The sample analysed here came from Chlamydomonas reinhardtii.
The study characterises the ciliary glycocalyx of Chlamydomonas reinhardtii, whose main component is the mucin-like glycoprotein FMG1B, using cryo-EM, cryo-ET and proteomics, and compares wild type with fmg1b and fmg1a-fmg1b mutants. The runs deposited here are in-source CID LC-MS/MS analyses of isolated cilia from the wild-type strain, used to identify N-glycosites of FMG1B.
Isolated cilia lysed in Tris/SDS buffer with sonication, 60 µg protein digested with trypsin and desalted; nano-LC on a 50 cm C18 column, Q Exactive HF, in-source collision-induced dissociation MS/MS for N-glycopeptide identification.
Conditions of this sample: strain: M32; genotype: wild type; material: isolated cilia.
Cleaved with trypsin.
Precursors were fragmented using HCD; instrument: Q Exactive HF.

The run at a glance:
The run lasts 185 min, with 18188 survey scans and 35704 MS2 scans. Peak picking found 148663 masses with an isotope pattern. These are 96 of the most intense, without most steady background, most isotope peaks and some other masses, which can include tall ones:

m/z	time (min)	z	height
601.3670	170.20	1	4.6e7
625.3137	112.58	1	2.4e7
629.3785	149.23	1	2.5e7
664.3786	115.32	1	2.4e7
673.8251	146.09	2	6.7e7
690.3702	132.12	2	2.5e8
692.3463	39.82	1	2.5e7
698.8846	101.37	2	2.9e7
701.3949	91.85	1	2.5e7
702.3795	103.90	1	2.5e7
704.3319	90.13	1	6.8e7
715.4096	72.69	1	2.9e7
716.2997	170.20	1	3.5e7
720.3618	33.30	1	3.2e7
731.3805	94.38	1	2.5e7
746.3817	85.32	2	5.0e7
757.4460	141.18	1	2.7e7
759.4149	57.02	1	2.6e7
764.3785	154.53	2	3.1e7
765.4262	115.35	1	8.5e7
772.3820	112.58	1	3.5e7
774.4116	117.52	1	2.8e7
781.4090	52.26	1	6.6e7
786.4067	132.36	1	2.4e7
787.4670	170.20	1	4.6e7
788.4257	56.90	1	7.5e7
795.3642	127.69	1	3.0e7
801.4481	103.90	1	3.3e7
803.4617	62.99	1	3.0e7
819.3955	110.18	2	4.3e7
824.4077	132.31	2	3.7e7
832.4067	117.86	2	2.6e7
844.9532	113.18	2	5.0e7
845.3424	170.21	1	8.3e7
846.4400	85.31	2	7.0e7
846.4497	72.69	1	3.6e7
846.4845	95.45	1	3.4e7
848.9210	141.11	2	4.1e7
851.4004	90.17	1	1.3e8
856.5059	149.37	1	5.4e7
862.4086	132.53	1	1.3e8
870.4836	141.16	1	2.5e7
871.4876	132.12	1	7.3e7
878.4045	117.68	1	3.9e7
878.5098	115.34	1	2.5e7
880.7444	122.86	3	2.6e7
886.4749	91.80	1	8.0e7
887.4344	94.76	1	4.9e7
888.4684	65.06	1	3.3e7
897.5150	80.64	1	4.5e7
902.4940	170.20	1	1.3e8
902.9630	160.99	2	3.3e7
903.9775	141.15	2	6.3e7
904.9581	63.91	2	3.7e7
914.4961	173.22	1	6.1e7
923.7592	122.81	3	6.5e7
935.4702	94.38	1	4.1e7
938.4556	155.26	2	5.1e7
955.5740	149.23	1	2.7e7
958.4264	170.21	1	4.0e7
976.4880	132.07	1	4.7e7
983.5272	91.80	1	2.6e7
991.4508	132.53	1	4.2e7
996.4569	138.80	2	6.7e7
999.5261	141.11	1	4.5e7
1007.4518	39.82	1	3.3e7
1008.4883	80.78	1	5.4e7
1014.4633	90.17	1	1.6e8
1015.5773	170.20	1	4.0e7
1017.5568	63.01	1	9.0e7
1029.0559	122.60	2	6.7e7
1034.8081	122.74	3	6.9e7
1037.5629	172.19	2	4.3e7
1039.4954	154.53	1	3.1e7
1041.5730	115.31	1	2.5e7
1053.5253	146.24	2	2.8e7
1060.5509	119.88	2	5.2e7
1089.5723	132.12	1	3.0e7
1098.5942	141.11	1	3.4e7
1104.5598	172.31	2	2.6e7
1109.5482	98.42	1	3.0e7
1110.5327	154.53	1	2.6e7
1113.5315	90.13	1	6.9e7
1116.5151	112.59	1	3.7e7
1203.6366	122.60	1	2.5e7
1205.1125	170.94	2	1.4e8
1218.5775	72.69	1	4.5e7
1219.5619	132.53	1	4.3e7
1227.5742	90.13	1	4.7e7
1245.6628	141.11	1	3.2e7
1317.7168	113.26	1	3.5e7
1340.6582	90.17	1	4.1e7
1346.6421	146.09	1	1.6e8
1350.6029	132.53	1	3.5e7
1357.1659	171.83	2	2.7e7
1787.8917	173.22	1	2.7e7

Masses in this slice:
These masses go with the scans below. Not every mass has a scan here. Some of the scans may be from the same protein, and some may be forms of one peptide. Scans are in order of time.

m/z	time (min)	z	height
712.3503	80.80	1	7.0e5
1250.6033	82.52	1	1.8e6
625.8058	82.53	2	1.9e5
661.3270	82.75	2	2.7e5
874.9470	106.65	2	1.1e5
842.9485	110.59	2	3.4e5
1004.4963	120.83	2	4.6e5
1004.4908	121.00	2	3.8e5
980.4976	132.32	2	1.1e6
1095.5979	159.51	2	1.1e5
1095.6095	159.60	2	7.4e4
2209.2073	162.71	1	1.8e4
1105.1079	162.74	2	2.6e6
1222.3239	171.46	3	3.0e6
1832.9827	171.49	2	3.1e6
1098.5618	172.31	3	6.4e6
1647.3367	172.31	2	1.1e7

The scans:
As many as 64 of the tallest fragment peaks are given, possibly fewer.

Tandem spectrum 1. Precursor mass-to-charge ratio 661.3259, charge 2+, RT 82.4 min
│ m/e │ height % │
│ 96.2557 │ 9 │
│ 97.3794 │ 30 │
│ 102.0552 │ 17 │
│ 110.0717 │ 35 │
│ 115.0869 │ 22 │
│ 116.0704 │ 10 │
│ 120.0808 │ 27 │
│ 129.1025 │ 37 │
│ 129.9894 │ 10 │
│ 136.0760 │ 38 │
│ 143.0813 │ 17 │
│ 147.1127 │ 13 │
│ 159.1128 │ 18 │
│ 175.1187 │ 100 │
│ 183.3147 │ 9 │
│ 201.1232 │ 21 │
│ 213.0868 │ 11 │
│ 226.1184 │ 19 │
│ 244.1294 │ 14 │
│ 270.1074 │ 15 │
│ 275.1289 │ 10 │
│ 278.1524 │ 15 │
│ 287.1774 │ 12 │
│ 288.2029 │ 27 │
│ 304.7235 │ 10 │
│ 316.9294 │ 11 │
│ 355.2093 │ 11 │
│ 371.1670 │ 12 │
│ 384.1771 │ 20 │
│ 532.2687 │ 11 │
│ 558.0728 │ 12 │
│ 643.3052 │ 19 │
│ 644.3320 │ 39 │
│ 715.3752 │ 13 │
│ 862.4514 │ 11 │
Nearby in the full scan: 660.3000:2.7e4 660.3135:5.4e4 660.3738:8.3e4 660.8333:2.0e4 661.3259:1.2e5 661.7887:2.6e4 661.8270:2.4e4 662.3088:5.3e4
Match: AATESFAPGDTVR
Match probability: 99%
Labelled peaks: 102.06 -> immonium E; 115.09 -> a2; 120.08 -> immonium F; 143.08 -> b2; 175.12 -> y1; 226.12 -> b3-H2O; 244.13 -> b3; 270.11 -> int. PGD; 644.33 -> y6; 715.38 -> y7; 862.45 -> y8

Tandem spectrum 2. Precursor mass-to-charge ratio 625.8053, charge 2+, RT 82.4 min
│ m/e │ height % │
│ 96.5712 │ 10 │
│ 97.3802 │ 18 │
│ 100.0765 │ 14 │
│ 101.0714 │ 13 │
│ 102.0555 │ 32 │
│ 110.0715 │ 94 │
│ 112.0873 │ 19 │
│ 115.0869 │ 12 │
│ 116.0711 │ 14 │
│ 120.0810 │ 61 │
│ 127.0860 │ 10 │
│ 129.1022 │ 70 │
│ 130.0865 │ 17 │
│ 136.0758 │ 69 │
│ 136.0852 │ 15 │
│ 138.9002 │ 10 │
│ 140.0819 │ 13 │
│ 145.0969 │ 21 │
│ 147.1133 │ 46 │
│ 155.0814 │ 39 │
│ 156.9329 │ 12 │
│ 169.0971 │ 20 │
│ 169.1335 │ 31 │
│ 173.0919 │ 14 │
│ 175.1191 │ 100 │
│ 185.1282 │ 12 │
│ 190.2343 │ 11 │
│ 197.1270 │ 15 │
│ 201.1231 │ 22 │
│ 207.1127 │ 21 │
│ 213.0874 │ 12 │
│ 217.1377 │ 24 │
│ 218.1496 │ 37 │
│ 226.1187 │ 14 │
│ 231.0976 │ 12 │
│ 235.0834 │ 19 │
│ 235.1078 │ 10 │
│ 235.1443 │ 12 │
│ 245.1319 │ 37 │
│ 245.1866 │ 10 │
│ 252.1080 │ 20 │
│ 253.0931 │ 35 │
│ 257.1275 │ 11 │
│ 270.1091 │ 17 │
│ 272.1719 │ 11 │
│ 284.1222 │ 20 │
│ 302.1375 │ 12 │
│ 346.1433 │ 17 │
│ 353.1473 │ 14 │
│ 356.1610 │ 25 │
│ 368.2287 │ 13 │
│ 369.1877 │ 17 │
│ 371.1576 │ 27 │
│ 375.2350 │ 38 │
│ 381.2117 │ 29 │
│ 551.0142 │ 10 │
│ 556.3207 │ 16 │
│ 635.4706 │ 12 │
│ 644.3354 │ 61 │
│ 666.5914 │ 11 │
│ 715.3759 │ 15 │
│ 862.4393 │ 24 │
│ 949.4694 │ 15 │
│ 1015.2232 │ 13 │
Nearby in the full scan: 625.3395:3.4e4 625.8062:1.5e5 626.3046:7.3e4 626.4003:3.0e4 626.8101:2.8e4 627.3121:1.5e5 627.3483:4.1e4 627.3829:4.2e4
Relative to scan 1, this peptide measures about 71.04 Da lighter. Recurring here: that scan's y1, y6, y7 and y8. Moved by the same mass: that scan's b3 to 173.09 (b2 here).
Match: ATESFAPGDTVR
Match probability: 99%
Labelled peaks: 102.06 -> immonium E; 112.09 -> immonium R-NH3; 120.08 -> immonium F; 145.10 -> a2; 155.08 -> b2-H2O; 173.09 -> b2; 175.12 -> y1; 226.12 -> int. APG; 270.11 -> int. PGD; 284.12 -> b3-H2O; 302.14 -> b3; 371.16 -> b4-H2O; 375.24 -> y3; 644.34 -> y6; 715.38 -> y7; 862.44 -> y8; 949.47 -> y9

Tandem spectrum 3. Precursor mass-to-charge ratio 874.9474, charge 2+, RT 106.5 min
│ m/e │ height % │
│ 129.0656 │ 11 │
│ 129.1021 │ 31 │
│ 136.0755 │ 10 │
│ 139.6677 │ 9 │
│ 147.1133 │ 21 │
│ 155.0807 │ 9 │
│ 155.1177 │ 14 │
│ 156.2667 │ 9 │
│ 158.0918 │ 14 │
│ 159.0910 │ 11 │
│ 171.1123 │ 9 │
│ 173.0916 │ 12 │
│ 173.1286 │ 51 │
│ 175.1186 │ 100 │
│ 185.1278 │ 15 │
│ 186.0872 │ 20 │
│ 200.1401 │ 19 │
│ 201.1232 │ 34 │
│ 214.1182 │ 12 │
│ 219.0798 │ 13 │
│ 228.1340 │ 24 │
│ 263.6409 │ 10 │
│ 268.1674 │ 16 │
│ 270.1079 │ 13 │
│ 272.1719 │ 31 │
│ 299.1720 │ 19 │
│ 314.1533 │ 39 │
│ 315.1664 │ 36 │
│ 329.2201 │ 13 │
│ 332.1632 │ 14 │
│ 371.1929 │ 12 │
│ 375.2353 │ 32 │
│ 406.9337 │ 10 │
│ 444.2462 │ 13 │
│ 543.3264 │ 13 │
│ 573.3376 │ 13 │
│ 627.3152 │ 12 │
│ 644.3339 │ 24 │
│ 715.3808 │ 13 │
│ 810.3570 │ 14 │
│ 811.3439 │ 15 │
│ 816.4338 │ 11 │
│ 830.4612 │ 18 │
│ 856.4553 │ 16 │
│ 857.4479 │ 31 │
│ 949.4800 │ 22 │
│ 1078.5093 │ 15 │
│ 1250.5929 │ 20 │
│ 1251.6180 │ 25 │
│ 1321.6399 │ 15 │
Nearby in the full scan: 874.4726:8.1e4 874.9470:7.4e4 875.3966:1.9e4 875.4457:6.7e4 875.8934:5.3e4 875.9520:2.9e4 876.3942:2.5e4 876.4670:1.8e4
Relative to scan 1, the neutral mass is about 427.24 Da heavier. Recurring here: scan 1's y1, y6 and y7.
Match: TVNLAATESFAPGDTVR
Match probability: 99%
Labelled peaks: 158.09 -> y1-NH3; 173.13 -> a2; 175.12 -> y1; 201.12 -> b2; 270.11 -> int. PGD; 299.17 -> int. NLA; 315.17 -> b3; 375.24 -> y3; 627.32 -> y6-NH3; 644.33 -> y6; 715.38 -> y7; 949.48 -> y9; 1078.51 -> y10; 1250.59 -> y12; 1321.64 -> y13

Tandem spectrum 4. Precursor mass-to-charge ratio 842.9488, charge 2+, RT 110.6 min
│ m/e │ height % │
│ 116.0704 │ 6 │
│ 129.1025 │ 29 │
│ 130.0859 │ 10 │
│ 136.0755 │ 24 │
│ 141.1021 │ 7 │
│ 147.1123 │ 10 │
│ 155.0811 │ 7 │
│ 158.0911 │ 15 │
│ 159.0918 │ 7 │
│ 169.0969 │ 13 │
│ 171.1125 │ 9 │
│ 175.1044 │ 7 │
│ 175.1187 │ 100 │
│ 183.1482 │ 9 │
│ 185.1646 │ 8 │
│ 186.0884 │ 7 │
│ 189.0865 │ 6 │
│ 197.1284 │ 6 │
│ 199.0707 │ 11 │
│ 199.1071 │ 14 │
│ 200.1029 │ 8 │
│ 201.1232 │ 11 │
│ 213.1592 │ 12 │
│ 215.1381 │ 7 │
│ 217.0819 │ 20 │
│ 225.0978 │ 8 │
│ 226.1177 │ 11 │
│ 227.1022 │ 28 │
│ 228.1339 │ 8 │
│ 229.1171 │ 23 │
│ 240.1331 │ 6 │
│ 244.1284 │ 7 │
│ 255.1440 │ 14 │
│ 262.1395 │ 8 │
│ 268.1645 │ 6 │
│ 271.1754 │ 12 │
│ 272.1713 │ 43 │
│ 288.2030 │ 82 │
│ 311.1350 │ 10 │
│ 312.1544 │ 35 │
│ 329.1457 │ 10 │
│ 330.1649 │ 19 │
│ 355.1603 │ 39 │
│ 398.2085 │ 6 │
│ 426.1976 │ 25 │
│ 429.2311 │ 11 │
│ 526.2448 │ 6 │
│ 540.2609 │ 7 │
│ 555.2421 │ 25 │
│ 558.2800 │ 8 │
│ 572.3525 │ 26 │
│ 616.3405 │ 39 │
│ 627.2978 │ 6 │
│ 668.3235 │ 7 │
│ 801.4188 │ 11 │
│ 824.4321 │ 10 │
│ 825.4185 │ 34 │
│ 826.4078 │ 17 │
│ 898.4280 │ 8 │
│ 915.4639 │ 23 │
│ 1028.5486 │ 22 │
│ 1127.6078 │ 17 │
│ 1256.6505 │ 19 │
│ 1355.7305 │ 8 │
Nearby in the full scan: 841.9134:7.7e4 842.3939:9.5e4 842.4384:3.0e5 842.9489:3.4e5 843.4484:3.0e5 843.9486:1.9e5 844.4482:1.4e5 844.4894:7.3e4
Match: DTIVEVLNGGDATKPR
Match probability: 99%
Labelled peaks: 158.09 -> y1-NH3; 175.12 -> y1; 189.09 -> a2; 199.07 -> b2-H2O; 217.08 -> b2; 255.14 -> y2-NH3; 272.17 -> y2; 312.15 -> b3-H2O; 330.16 -> b3; 429.23 -> b4; 540.26 -> b5-H2O; 558.28 -> b5; 572.35 -> y5; 801.42 -> y8; 898.43 -> y9-NH3; 915.46 -> y9; 1028.55 -> y10; 1127.61 -> y11; 1256.65 -> y12; 1355.73 -> y13

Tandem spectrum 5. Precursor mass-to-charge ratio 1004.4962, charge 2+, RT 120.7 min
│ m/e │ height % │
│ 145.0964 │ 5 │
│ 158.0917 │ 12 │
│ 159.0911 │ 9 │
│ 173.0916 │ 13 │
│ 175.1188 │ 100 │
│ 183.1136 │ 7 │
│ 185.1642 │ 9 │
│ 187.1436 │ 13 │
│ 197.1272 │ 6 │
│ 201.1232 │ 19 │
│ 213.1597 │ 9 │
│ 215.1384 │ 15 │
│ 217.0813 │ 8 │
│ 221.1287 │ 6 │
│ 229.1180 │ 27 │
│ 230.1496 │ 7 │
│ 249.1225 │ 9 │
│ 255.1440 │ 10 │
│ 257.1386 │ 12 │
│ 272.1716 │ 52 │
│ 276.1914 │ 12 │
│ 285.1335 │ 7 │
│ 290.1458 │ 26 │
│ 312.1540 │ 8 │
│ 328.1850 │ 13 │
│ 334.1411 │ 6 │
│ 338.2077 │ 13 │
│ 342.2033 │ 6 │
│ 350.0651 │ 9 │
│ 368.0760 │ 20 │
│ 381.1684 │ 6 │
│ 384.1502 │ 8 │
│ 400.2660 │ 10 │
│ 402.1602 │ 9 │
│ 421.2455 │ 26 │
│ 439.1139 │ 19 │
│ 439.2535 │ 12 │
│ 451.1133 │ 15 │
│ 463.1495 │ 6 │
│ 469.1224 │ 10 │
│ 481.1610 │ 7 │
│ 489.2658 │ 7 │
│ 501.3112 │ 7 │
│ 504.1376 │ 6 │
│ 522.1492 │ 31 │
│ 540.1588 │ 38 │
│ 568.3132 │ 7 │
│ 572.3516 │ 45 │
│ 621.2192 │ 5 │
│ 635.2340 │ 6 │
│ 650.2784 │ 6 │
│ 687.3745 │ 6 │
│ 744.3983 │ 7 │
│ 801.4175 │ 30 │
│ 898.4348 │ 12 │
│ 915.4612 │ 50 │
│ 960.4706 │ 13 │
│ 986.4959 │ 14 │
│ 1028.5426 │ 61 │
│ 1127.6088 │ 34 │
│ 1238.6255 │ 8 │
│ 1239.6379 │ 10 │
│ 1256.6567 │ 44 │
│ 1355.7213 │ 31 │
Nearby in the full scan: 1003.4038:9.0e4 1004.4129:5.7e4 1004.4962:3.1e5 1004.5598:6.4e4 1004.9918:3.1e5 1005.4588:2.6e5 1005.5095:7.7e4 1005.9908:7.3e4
Against scan 4, this peptide measures about 323.09 Da heavier. The peaks in common include scan 4's y2, y5, y8, y9, y10, y11, y12 and y13.
Match: ATC[Trioxidation]DTIVEVLNGGDATKPR
Match probability: 85%
Labelled peaks: 145.10 -> a2; 158.09 -> y1-NH3; 173.09 -> b2; 175.12 -> y1; 185.16 -> int. IV-CO; 187.14 -> int. TI-CO; 197.13 -> int. TI-H2O; 201.12 -> int. VE-CO; 213.16 -> int. IV; 215.14 -> int. TI; 217.08 -> int. DT; 229.12 -> int. VE; 230.15 -> int. TK; 255.14 -> y2-NH3; 272.17 -> y2; 328.19 -> int. VEV; 342.20 -> int. IVE; 350.07 -> int. TC[Trioxidation]D-H2O; 368.08 -> int. TC[Trioxidation]D; 400.27 -> y3; 439.11 -> b4; 469.12 -> int. TC[Trioxidation]DT; 481.16 -> int. C[Trioxidation]DTI; 501.31 -> y4; 522.15 -> b5-H2O; 540.16 -> b5; 572.35 -> y5; 635.23 -> b6-H2O; 687.37 -> y6; 744.40 -> y7; 801.42 -> y8; 898.43 -> y9-NH3; 915.46 -> y9; 1028.54 -> y10; 1127.61 -> y11; 1239.64 -> y12-NH3; 1256.66 -> y12; 1355.72 -> y13

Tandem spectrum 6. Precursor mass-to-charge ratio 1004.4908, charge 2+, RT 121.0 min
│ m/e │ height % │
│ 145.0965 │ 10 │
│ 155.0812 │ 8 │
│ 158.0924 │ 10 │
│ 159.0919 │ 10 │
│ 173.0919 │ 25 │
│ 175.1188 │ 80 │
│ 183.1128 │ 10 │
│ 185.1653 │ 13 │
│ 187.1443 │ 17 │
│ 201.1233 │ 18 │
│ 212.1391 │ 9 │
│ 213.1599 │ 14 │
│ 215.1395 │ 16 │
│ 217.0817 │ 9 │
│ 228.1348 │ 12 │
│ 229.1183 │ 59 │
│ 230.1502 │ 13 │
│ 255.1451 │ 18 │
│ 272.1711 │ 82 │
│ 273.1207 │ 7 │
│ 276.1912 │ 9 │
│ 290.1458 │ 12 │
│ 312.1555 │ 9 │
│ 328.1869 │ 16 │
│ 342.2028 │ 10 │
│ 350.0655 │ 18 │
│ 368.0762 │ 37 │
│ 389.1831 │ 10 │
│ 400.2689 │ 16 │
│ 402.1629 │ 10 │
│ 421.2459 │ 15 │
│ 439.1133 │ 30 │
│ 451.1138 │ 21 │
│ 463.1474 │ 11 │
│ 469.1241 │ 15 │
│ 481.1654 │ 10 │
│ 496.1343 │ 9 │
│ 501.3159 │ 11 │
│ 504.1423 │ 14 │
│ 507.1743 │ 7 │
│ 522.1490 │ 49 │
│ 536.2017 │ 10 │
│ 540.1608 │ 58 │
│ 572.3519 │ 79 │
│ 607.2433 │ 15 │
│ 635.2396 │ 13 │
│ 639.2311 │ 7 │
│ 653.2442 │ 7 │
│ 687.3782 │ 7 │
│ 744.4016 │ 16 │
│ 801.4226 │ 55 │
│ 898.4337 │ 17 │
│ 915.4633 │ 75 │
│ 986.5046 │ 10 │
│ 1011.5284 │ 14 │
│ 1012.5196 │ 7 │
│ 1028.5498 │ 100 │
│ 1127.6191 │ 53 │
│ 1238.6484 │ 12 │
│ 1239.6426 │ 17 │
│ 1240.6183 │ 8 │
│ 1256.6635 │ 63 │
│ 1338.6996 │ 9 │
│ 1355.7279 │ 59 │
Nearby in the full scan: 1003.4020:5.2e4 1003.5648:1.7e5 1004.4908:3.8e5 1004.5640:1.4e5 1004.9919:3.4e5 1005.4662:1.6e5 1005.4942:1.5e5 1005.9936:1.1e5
Same precursor as scan 5 and at about the same time. The peaks in common include scan 5's y6, y7, y8, y9, y10, y11, y12 and y13.
Match: ATC[Trioxidation]DTIVEVLNGGDATKPR
Match probability: 90%
Labelled peaks: 145.10 -> a2; 155.08 -> b2-H2O; 158.09 -> y1-NH3; 173.09 -> b2; 175.12 -> y1; 185.17 -> int. IV-CO; 187.14 -> int. TI-CO; 201.12 -> int. VE-CO; 212.14 -> int. TK-H2O; 213.16 -> int. IV; 215.14 -> int. TI; 217.08 -> int. DT; 228.13 -> int. LN; 229.12 -> int. VE; 230.15 -> int. TK; 255.15 -> y2-NH3; 272.17 -> y2; 328.19 -> int. VEV; 342.20 -> int. IVE; 350.07 -> int. TC[Trioxidation]D-H2O; 368.08 -> int. TC[Trioxidation]D; 400.27 -> y3; 439.11 -> b4; 469.12 -> int. TC[Trioxidation]DT; 501.32 -> y4; 522.15 -> b5-H2O; 540.16 -> b5; 572.35 -> y5; 635.24 -> b6-H2O; 653.24 -> b6; 687.38 -> y6; 744.40 -> y7; 801.42 -> y8; 898.43 -> y9-NH3; 915.46 -> y9; 1011.53 -> y10-NH3; 1028.55 -> y10; 1127.62 -> y11; 1238.65 -> y12-H2O; 1239.64 -> y12-NH3; 1256.66 -> y12; 1338.70 -> y13-NH3; 1355.73 -> y13

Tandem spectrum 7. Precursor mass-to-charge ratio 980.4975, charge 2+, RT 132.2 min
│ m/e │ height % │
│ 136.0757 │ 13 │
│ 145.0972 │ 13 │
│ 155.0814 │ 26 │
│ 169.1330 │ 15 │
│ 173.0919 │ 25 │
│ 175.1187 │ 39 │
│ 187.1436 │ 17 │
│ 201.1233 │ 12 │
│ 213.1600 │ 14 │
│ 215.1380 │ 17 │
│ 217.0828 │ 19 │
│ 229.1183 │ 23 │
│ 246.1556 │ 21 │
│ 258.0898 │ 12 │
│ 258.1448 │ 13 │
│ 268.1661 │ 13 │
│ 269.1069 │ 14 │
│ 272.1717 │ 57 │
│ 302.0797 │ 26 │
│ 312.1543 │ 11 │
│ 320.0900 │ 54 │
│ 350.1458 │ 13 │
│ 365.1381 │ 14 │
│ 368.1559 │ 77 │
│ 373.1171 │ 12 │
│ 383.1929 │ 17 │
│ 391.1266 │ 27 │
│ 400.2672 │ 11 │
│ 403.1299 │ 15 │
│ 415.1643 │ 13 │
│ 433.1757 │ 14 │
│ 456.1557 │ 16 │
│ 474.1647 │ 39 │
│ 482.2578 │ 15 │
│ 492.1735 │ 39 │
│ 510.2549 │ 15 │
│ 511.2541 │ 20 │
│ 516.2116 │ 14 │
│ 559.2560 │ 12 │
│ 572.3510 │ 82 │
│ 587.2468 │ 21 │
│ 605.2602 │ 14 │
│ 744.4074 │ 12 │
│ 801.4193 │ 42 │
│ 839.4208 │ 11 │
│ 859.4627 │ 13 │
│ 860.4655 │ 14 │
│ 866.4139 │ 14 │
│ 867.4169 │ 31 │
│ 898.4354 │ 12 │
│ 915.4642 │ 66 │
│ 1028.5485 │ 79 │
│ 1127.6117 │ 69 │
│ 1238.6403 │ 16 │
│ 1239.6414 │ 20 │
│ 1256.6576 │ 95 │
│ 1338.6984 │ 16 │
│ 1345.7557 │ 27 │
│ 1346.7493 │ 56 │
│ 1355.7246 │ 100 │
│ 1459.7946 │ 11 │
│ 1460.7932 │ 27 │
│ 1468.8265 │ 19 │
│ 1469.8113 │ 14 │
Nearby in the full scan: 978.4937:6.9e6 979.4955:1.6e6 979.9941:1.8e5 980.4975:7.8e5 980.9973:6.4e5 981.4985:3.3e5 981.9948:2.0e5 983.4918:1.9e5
Compared with scan 6, the neutral mass is about 47.99 Da lighter. Recurring here: that scan's y3, y5, y8, y9, y10, y11, y12 and y13. Shifted by that mass: scan 6's b4 to 391.13, b5 to 492.17, b6 to 605.26.
Match: ATCDTIVEVLNGGDATKPR
Match probability: 99%
Labelled peaks: 145.10 -> a2; 155.08 -> b2-H2O; 173.09 -> b2; 175.12 -> y1; 187.14 -> int. TI-CO; 201.12 -> int. VE-CO; 213.16 -> int. IV; 215.14 -> int. TI; 217.08 -> int. DT; 229.12 -> int. VE; 258.09 -> b3-H2O; 272.17 -> y2; 302.08 -> int. TCD-H2O; 320.09 -> int. TCD; 373.12 -> b4-H2O; 391.13 -> b4; 400.27 -> y3; 433.18 -> int. CDTI; 474.16 -> b5-H2O; 492.17 -> b5; 572.35 -> y5; 587.25 -> b6-H2O; 605.26 -> b6; 801.42 -> y8; 898.44 -> y9-NH3; 915.46 -> y9; 1028.55 -> y10; 1127.61 -> y11; 1238.64 -> y12-H2O; 1239.64 -> y12-NH3; 1256.66 -> y12; 1338.70 -> y13-NH3; 1355.72 -> y13

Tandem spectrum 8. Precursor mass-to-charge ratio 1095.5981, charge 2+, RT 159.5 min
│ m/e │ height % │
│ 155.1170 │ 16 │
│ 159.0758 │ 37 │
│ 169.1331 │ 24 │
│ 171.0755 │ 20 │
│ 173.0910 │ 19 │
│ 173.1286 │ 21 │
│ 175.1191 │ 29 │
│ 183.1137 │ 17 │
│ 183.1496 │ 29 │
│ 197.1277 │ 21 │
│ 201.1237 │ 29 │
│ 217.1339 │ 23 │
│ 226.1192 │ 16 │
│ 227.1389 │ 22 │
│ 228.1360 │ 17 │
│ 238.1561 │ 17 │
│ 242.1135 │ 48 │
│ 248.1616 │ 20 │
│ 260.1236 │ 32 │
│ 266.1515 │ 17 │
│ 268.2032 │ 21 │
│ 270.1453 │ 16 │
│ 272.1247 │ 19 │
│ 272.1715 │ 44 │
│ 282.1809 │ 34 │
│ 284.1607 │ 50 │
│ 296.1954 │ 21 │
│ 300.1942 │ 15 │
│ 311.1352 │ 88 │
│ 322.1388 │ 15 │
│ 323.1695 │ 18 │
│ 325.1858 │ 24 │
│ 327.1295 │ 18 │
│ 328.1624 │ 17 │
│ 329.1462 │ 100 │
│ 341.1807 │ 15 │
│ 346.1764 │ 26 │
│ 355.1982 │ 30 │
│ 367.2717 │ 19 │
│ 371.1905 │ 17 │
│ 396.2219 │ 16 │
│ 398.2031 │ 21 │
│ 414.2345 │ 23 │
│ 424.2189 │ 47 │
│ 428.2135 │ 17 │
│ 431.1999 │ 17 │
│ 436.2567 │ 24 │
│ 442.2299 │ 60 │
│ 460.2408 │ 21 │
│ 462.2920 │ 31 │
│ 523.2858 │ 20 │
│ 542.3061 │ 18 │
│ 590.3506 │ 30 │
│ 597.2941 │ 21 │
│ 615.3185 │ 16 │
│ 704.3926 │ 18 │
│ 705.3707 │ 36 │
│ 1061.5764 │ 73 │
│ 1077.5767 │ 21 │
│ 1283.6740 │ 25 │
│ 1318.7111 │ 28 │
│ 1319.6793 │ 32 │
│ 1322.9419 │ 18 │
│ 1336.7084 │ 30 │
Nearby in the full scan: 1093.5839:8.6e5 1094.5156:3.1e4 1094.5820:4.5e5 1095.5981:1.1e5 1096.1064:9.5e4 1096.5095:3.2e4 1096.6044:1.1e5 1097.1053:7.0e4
Match: no peptide assigned

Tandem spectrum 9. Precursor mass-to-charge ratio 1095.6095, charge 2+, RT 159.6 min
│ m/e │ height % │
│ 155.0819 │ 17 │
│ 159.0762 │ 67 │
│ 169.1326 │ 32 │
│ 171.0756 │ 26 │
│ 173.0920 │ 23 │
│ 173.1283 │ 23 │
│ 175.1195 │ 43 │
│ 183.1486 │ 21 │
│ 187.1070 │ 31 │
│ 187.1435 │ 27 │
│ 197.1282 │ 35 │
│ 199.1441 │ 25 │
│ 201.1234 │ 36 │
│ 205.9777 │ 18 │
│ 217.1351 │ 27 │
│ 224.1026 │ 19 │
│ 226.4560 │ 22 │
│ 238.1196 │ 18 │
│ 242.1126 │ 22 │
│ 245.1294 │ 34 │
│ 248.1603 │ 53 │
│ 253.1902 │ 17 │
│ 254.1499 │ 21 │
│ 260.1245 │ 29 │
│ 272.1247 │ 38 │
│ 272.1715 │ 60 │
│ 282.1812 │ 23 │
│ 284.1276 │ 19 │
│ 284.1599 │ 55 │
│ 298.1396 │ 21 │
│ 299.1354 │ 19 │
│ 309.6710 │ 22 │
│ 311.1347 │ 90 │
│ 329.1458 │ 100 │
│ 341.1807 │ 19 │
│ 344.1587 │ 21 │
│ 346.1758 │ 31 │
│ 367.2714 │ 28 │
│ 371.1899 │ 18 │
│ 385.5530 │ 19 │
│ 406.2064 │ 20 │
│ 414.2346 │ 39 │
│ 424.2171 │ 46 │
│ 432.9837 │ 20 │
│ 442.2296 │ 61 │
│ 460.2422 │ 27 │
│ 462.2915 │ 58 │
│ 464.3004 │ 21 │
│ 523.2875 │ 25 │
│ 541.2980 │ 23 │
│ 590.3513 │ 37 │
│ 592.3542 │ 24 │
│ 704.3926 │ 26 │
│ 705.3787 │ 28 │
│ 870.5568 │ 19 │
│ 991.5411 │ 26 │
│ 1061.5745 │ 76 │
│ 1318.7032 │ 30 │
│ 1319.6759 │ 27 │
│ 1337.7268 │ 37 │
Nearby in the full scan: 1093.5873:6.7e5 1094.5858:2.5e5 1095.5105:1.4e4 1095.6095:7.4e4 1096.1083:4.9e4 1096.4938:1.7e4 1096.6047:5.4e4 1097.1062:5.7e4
Match: SATS[Dehydrated]IVVTLPFTSTVNGATLTK
Match probability: 20%
Next best: SAT[Dehydrated]SIVVTLPFTSTVNGATLTK, probability 15%
Labelled peaks (top candidate): 159.08 -> b2; 242.11 -> b3-H2O; 248.16 -> y2; 260.12 -> b3; 282.18 -> int. S[Dehydrated]IV; 284.16 -> int. TS[Dehydrated]I; 311.13 -> b4-H2O; 329.15 -> b4; 344.16 -> int. NGAT; 346.18 -> int. PFT; 414.23 -> a5; 424.22 -> b5-H2O; 442.23 -> b5; 462.29 -> y4; 523.29 -> b6-H2O; 541.30 -> b6; 590.35 -> y6; 704.39 -> y7; 991.54 -> y10; 1318.70 -> y13-H2O; 1319.68 -> y13-NH3

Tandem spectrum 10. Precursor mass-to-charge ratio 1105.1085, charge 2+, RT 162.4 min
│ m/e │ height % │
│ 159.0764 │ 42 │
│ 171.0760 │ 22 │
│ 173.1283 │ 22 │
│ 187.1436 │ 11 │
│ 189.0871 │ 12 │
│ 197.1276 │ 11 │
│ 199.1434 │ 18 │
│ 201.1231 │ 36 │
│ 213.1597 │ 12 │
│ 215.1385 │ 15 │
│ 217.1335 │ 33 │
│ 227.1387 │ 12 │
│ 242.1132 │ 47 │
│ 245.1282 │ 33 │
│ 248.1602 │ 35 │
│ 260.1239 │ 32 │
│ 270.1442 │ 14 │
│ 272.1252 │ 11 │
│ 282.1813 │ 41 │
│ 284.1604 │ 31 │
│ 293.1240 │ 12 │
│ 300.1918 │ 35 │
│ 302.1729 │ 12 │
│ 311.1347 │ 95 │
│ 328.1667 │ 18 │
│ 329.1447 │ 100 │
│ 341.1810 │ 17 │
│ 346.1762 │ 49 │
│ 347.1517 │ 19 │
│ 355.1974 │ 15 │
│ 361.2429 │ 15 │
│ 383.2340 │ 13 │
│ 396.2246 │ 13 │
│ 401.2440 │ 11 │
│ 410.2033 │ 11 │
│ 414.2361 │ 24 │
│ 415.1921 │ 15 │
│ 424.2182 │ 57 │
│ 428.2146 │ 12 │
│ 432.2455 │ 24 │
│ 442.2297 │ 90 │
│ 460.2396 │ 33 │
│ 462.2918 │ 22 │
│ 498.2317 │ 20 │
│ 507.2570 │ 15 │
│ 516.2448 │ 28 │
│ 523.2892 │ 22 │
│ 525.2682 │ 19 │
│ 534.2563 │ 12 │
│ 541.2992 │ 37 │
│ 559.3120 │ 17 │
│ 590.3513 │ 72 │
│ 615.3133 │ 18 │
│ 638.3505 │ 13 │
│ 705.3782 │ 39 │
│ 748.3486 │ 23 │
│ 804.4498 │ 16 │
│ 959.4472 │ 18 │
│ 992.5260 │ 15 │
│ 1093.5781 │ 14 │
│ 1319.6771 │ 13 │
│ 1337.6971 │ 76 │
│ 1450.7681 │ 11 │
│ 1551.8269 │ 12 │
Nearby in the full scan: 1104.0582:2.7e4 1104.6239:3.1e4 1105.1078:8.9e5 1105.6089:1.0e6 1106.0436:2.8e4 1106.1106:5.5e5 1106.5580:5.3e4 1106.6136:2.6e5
Match: SATSIVVTLPFTSTVN[Deamidated]GATLTK
Match probability: 99%
Labelled peaks: 159.08 -> b2; 171.08 -> int. TS-H2O; 173.13 -> int. SI-CO; 187.14 -> int. TL-CO; 189.09 -> int. TS; 197.13 -> int. TL-H2O; 199.14 -> int. VV; 201.12 -> int. SI; 213.16 -> int. IV; 215.14 -> int. TL; 217.13 -> int. PF-CO; 242.11 -> b3-H2O; 245.13 -> int. PF; 248.16 -> y2; 260.12 -> b3; 272.13 -> int. VN[Deamidated]G; 282.18 -> int. SIV-H2O; 284.16 -> int. TSI-H2O; 300.19 -> int. SIV; 302.17 -> int. TSI; 328.17 -> int. PFT-H2O; 329.14 -> b4-H2O; 346.18 -> int. PFT; 361.24 -> y3; 432.25 -> a5; 442.23 -> b5-H2O; 460.24 -> b5; 462.29 -> y4; 534.26 -> int. PFTST; 541.30 -> b6-H2O; 559.31 -> b6; 590.35 -> y6; 705.38 -> y7; 804.45 -> y8; 992.53 -> y10; 1093.58 -> y11; 1319.68 -> y13-H2O; 1337.70 -> y13; 1450.77 -> y14; 1551.83 -> y15

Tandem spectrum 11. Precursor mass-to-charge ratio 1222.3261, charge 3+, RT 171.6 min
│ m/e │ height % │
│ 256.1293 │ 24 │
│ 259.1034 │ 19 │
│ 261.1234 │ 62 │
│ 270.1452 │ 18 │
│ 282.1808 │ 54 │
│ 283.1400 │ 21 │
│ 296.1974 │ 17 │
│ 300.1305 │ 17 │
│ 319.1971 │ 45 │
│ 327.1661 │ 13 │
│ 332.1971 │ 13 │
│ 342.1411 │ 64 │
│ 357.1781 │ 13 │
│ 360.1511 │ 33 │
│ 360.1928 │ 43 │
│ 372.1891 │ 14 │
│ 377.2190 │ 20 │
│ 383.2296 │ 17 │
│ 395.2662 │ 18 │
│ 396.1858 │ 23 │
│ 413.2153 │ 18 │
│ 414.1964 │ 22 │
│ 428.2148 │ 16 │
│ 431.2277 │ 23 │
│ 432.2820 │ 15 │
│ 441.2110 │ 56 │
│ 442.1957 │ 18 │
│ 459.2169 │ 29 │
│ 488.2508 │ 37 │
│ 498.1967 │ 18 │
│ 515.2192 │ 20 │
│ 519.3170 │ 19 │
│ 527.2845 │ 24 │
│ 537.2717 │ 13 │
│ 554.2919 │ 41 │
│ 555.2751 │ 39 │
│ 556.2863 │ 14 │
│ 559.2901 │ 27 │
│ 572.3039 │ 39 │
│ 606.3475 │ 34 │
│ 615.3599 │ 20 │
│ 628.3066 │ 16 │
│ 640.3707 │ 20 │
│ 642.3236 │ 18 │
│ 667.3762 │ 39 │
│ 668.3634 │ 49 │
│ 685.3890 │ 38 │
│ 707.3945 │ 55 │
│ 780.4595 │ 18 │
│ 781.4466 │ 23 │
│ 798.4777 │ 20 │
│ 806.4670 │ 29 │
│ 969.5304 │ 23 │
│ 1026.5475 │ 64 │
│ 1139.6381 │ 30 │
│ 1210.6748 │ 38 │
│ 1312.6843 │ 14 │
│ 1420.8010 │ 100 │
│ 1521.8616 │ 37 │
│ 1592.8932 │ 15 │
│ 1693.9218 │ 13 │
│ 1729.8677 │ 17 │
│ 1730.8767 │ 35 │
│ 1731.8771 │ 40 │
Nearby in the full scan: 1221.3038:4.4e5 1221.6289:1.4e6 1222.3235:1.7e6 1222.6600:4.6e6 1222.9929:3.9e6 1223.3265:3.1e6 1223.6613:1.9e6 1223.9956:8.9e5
Match: SGNTVLLIGSAGGNAPYVQATTATPIALGYVTSSIATK
Match probability: 99%
Labelled peaks: 259.10 -> b3; 261.12 -> int. PY; 270.15 -> int. ATP; 282.18 -> int. PIA; 283.14 -> int. NAP; 300.13 -> int. AGGN; 319.20 -> y3; 342.14 -> b4-H2O; 360.15 -> b4; 360.19 -> int. PYV; 372.19 -> int. GNTV; 383.23 -> int. ATPI; 395.27 -> int. PIAL; 431.23 -> a5; 432.28 -> y4; 441.21 -> b5-H2O; 442.20 -> b5-NH3; 459.22 -> b5; 488.25 -> int. PYVQ; 519.32 -> y5; 554.29 -> b6-H2O; 555.28 -> b6-NH3; 559.29 -> int. PYVQA; 572.30 -> b6; 606.35 -> y6; 667.38 -> b7-H2O; 668.36 -> b7-NH3; 685.39 -> b7; 707.39 -> y7; 780.46 -> b8-H2O; 781.45 -> b8-NH3; 798.48 -> b8; 806.47 -> y8; 969.53 -> y9; 1026.55 -> y10; 1139.64 -> y11; 1210.67 -> y12; 1312.68 -> b15; 1420.80 -> y14; 1521.86 -> y15; 1592.89 -> y16; 1693.92 -> y17

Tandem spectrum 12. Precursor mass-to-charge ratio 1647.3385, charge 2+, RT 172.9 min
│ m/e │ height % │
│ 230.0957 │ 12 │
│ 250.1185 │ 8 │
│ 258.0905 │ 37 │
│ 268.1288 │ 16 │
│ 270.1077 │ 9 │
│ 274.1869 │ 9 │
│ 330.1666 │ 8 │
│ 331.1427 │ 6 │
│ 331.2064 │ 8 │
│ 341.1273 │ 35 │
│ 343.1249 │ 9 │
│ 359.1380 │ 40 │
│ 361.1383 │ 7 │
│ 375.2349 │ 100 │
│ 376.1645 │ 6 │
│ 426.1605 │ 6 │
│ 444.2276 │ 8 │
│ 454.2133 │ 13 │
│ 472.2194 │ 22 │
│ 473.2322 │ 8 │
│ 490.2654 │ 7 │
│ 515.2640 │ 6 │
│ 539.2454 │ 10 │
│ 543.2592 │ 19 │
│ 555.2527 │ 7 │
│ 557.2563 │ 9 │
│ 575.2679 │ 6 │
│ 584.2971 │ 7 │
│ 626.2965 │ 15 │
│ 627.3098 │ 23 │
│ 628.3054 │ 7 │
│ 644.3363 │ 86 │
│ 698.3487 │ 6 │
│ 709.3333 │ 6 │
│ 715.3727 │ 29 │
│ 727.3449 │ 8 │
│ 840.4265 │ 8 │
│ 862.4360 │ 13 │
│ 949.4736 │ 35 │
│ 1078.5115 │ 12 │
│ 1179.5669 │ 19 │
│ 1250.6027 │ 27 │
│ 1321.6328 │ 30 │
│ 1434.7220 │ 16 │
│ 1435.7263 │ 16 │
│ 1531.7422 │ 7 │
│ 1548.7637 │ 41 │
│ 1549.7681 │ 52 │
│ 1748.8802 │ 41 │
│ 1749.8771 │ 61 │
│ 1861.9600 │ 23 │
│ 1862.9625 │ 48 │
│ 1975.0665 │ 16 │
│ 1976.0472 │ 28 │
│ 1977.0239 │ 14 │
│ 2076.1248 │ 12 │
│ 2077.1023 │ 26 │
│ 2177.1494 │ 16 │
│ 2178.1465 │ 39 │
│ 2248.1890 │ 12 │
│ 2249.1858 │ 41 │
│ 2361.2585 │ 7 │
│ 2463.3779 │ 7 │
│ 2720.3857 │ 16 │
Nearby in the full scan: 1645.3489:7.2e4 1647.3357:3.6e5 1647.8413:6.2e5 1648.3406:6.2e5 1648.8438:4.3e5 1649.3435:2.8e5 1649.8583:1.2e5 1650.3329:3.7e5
Compared with scan 3, the neutral mass is about 1544.78 Da heavier. Shared peaks include scan 3's y3, y6, y7, y9, y10, y12 and y13.
Match: TLDSGTPC[Carbamidomethyl]TLATTLLTVNLAATESFAPGDTVR
Match probability: 99%
Labelled peaks: 230.10 -> int. PC[Carbamidomethyl]-CO; 258.09 -> int. PC[Carbamidomethyl]; 270.11 -> int. PGD; 274.19 -> y2; 330.17 -> b3; 341.13 -> int. TPC[Carbamidomethyl]-H2O; 359.14 -> int. TPC[Carbamidomethyl]; 361.14 -> int. DSGT; 375.23 -> y3; 472.22 -> int. PC[Carbamidomethyl]TL; 473.23 -> y4-NH3; 490.27 -> y4; 543.26 -> int. PC[Carbamidomethyl]TLA; 557.26 -> b6-H2O; 575.27 -> b6; 627.31 -> y6-NH3; 644.34 -> y6; 698.35 -> y7-NH3; 715.37 -> y7; 862.44 -> y8; 949.47 -> y9; 1078.51 -> y10; 1179.57 -> y11; 1250.60 -> y12; 1321.63 -> y13; 1434.72 -> y14; 1435.73 -> y14 M+1; 1531.74 -> y15-NH3; 1548.76 -> y15; 1549.77 -> y15 M+1; 1748.88 -> y17; 1749.88 -> y17 M+1; 1861.96 -> y18; 1862.96 -> y18 M+1; 1975.07 -> y19; 2076.12 -> y20; 2177.15 -> y21; 2178.15 -> y21 M+1; 2248.19 -> y22; 2361.26 -> y23

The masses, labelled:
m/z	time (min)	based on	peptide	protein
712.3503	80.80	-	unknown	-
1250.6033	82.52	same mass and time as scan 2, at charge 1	ATESFAPGDTVR	Uncharacterized protein (A0A2K3DCH9)
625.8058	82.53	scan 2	ATESFAPGDTVR	Uncharacterized protein (A0A2K3DCH9)
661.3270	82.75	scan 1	AATESFAPGDTVR	Uncharacterized protein (A0A2K3DCH9)
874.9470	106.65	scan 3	TVNLAATESFAPGDTVR	Uncharacterized protein (A0A2K3DCH9)
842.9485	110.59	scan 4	DTIVEVLNGGDATKPR	Uncharacterized protein (A0A2K3DCH9)
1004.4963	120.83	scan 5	ATC[Trioxidation]DTIVEVLNGGDATKPR	Uncharacterized protein (A0A2K3DCH9)
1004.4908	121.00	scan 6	ATC[Trioxidation]DTIVEVLNGGDATKPR	Uncharacterized protein (A0A2K3DCH9)
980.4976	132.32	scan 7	ATCDTIVEVLNGGDATKPR	Uncharacterized protein (A0A2K3DCH9)
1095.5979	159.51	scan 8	unknown	-
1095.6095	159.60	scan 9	SATS[Dehydrated]IVVTLPFTSTVNGATLTK (only a guess)	Uncharacterized protein (A0A2K3DCH9), if the peptide is right
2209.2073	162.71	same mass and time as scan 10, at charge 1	SATSIVVTLPFTSTVN[Deamidated]GATLTK	Uncharacterized protein (A0A2K3DCH9)
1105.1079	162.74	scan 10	SATSIVVTLPFTSTVN[Deamidated]GATLTK	Uncharacterized protein (A0A2K3DCH9)
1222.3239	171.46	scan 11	SGNTVLLIGSAGGNAPYVQATTATPIALGYVTSSIATK	Uncharacterized protein (A0A2K3DCH9)
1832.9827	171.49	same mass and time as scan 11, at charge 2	SGNTVLLIGSAGGNAPYVQATTATPIALGYVTSSIATK	Uncharacterized protein (A0A2K3DCH9)
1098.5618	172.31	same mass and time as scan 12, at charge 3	TLDSGTPC[Carbamidomethyl]TLATTLLTVNLAATESFAPGDTVR	Uncharacterized protein (A0A2K3DCH9)
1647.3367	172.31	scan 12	TLDSGTPC[Carbamidomethyl]TLATTLLTVNLAATESFAPGDTVR	Uncharacterized protein (A0A2K3DCH9)

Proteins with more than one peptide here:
- Scans 1, 2, 3, 4, 5, 6, 7, 10, 11 and 12: 8 peptides of Uncharacterized protein (CHLRE_09g392867v5, A0A2K3DCH9). These scans cover residues 1373-1445 and 1448-1485 of its 4389 residues. Scan 9 may belong here too.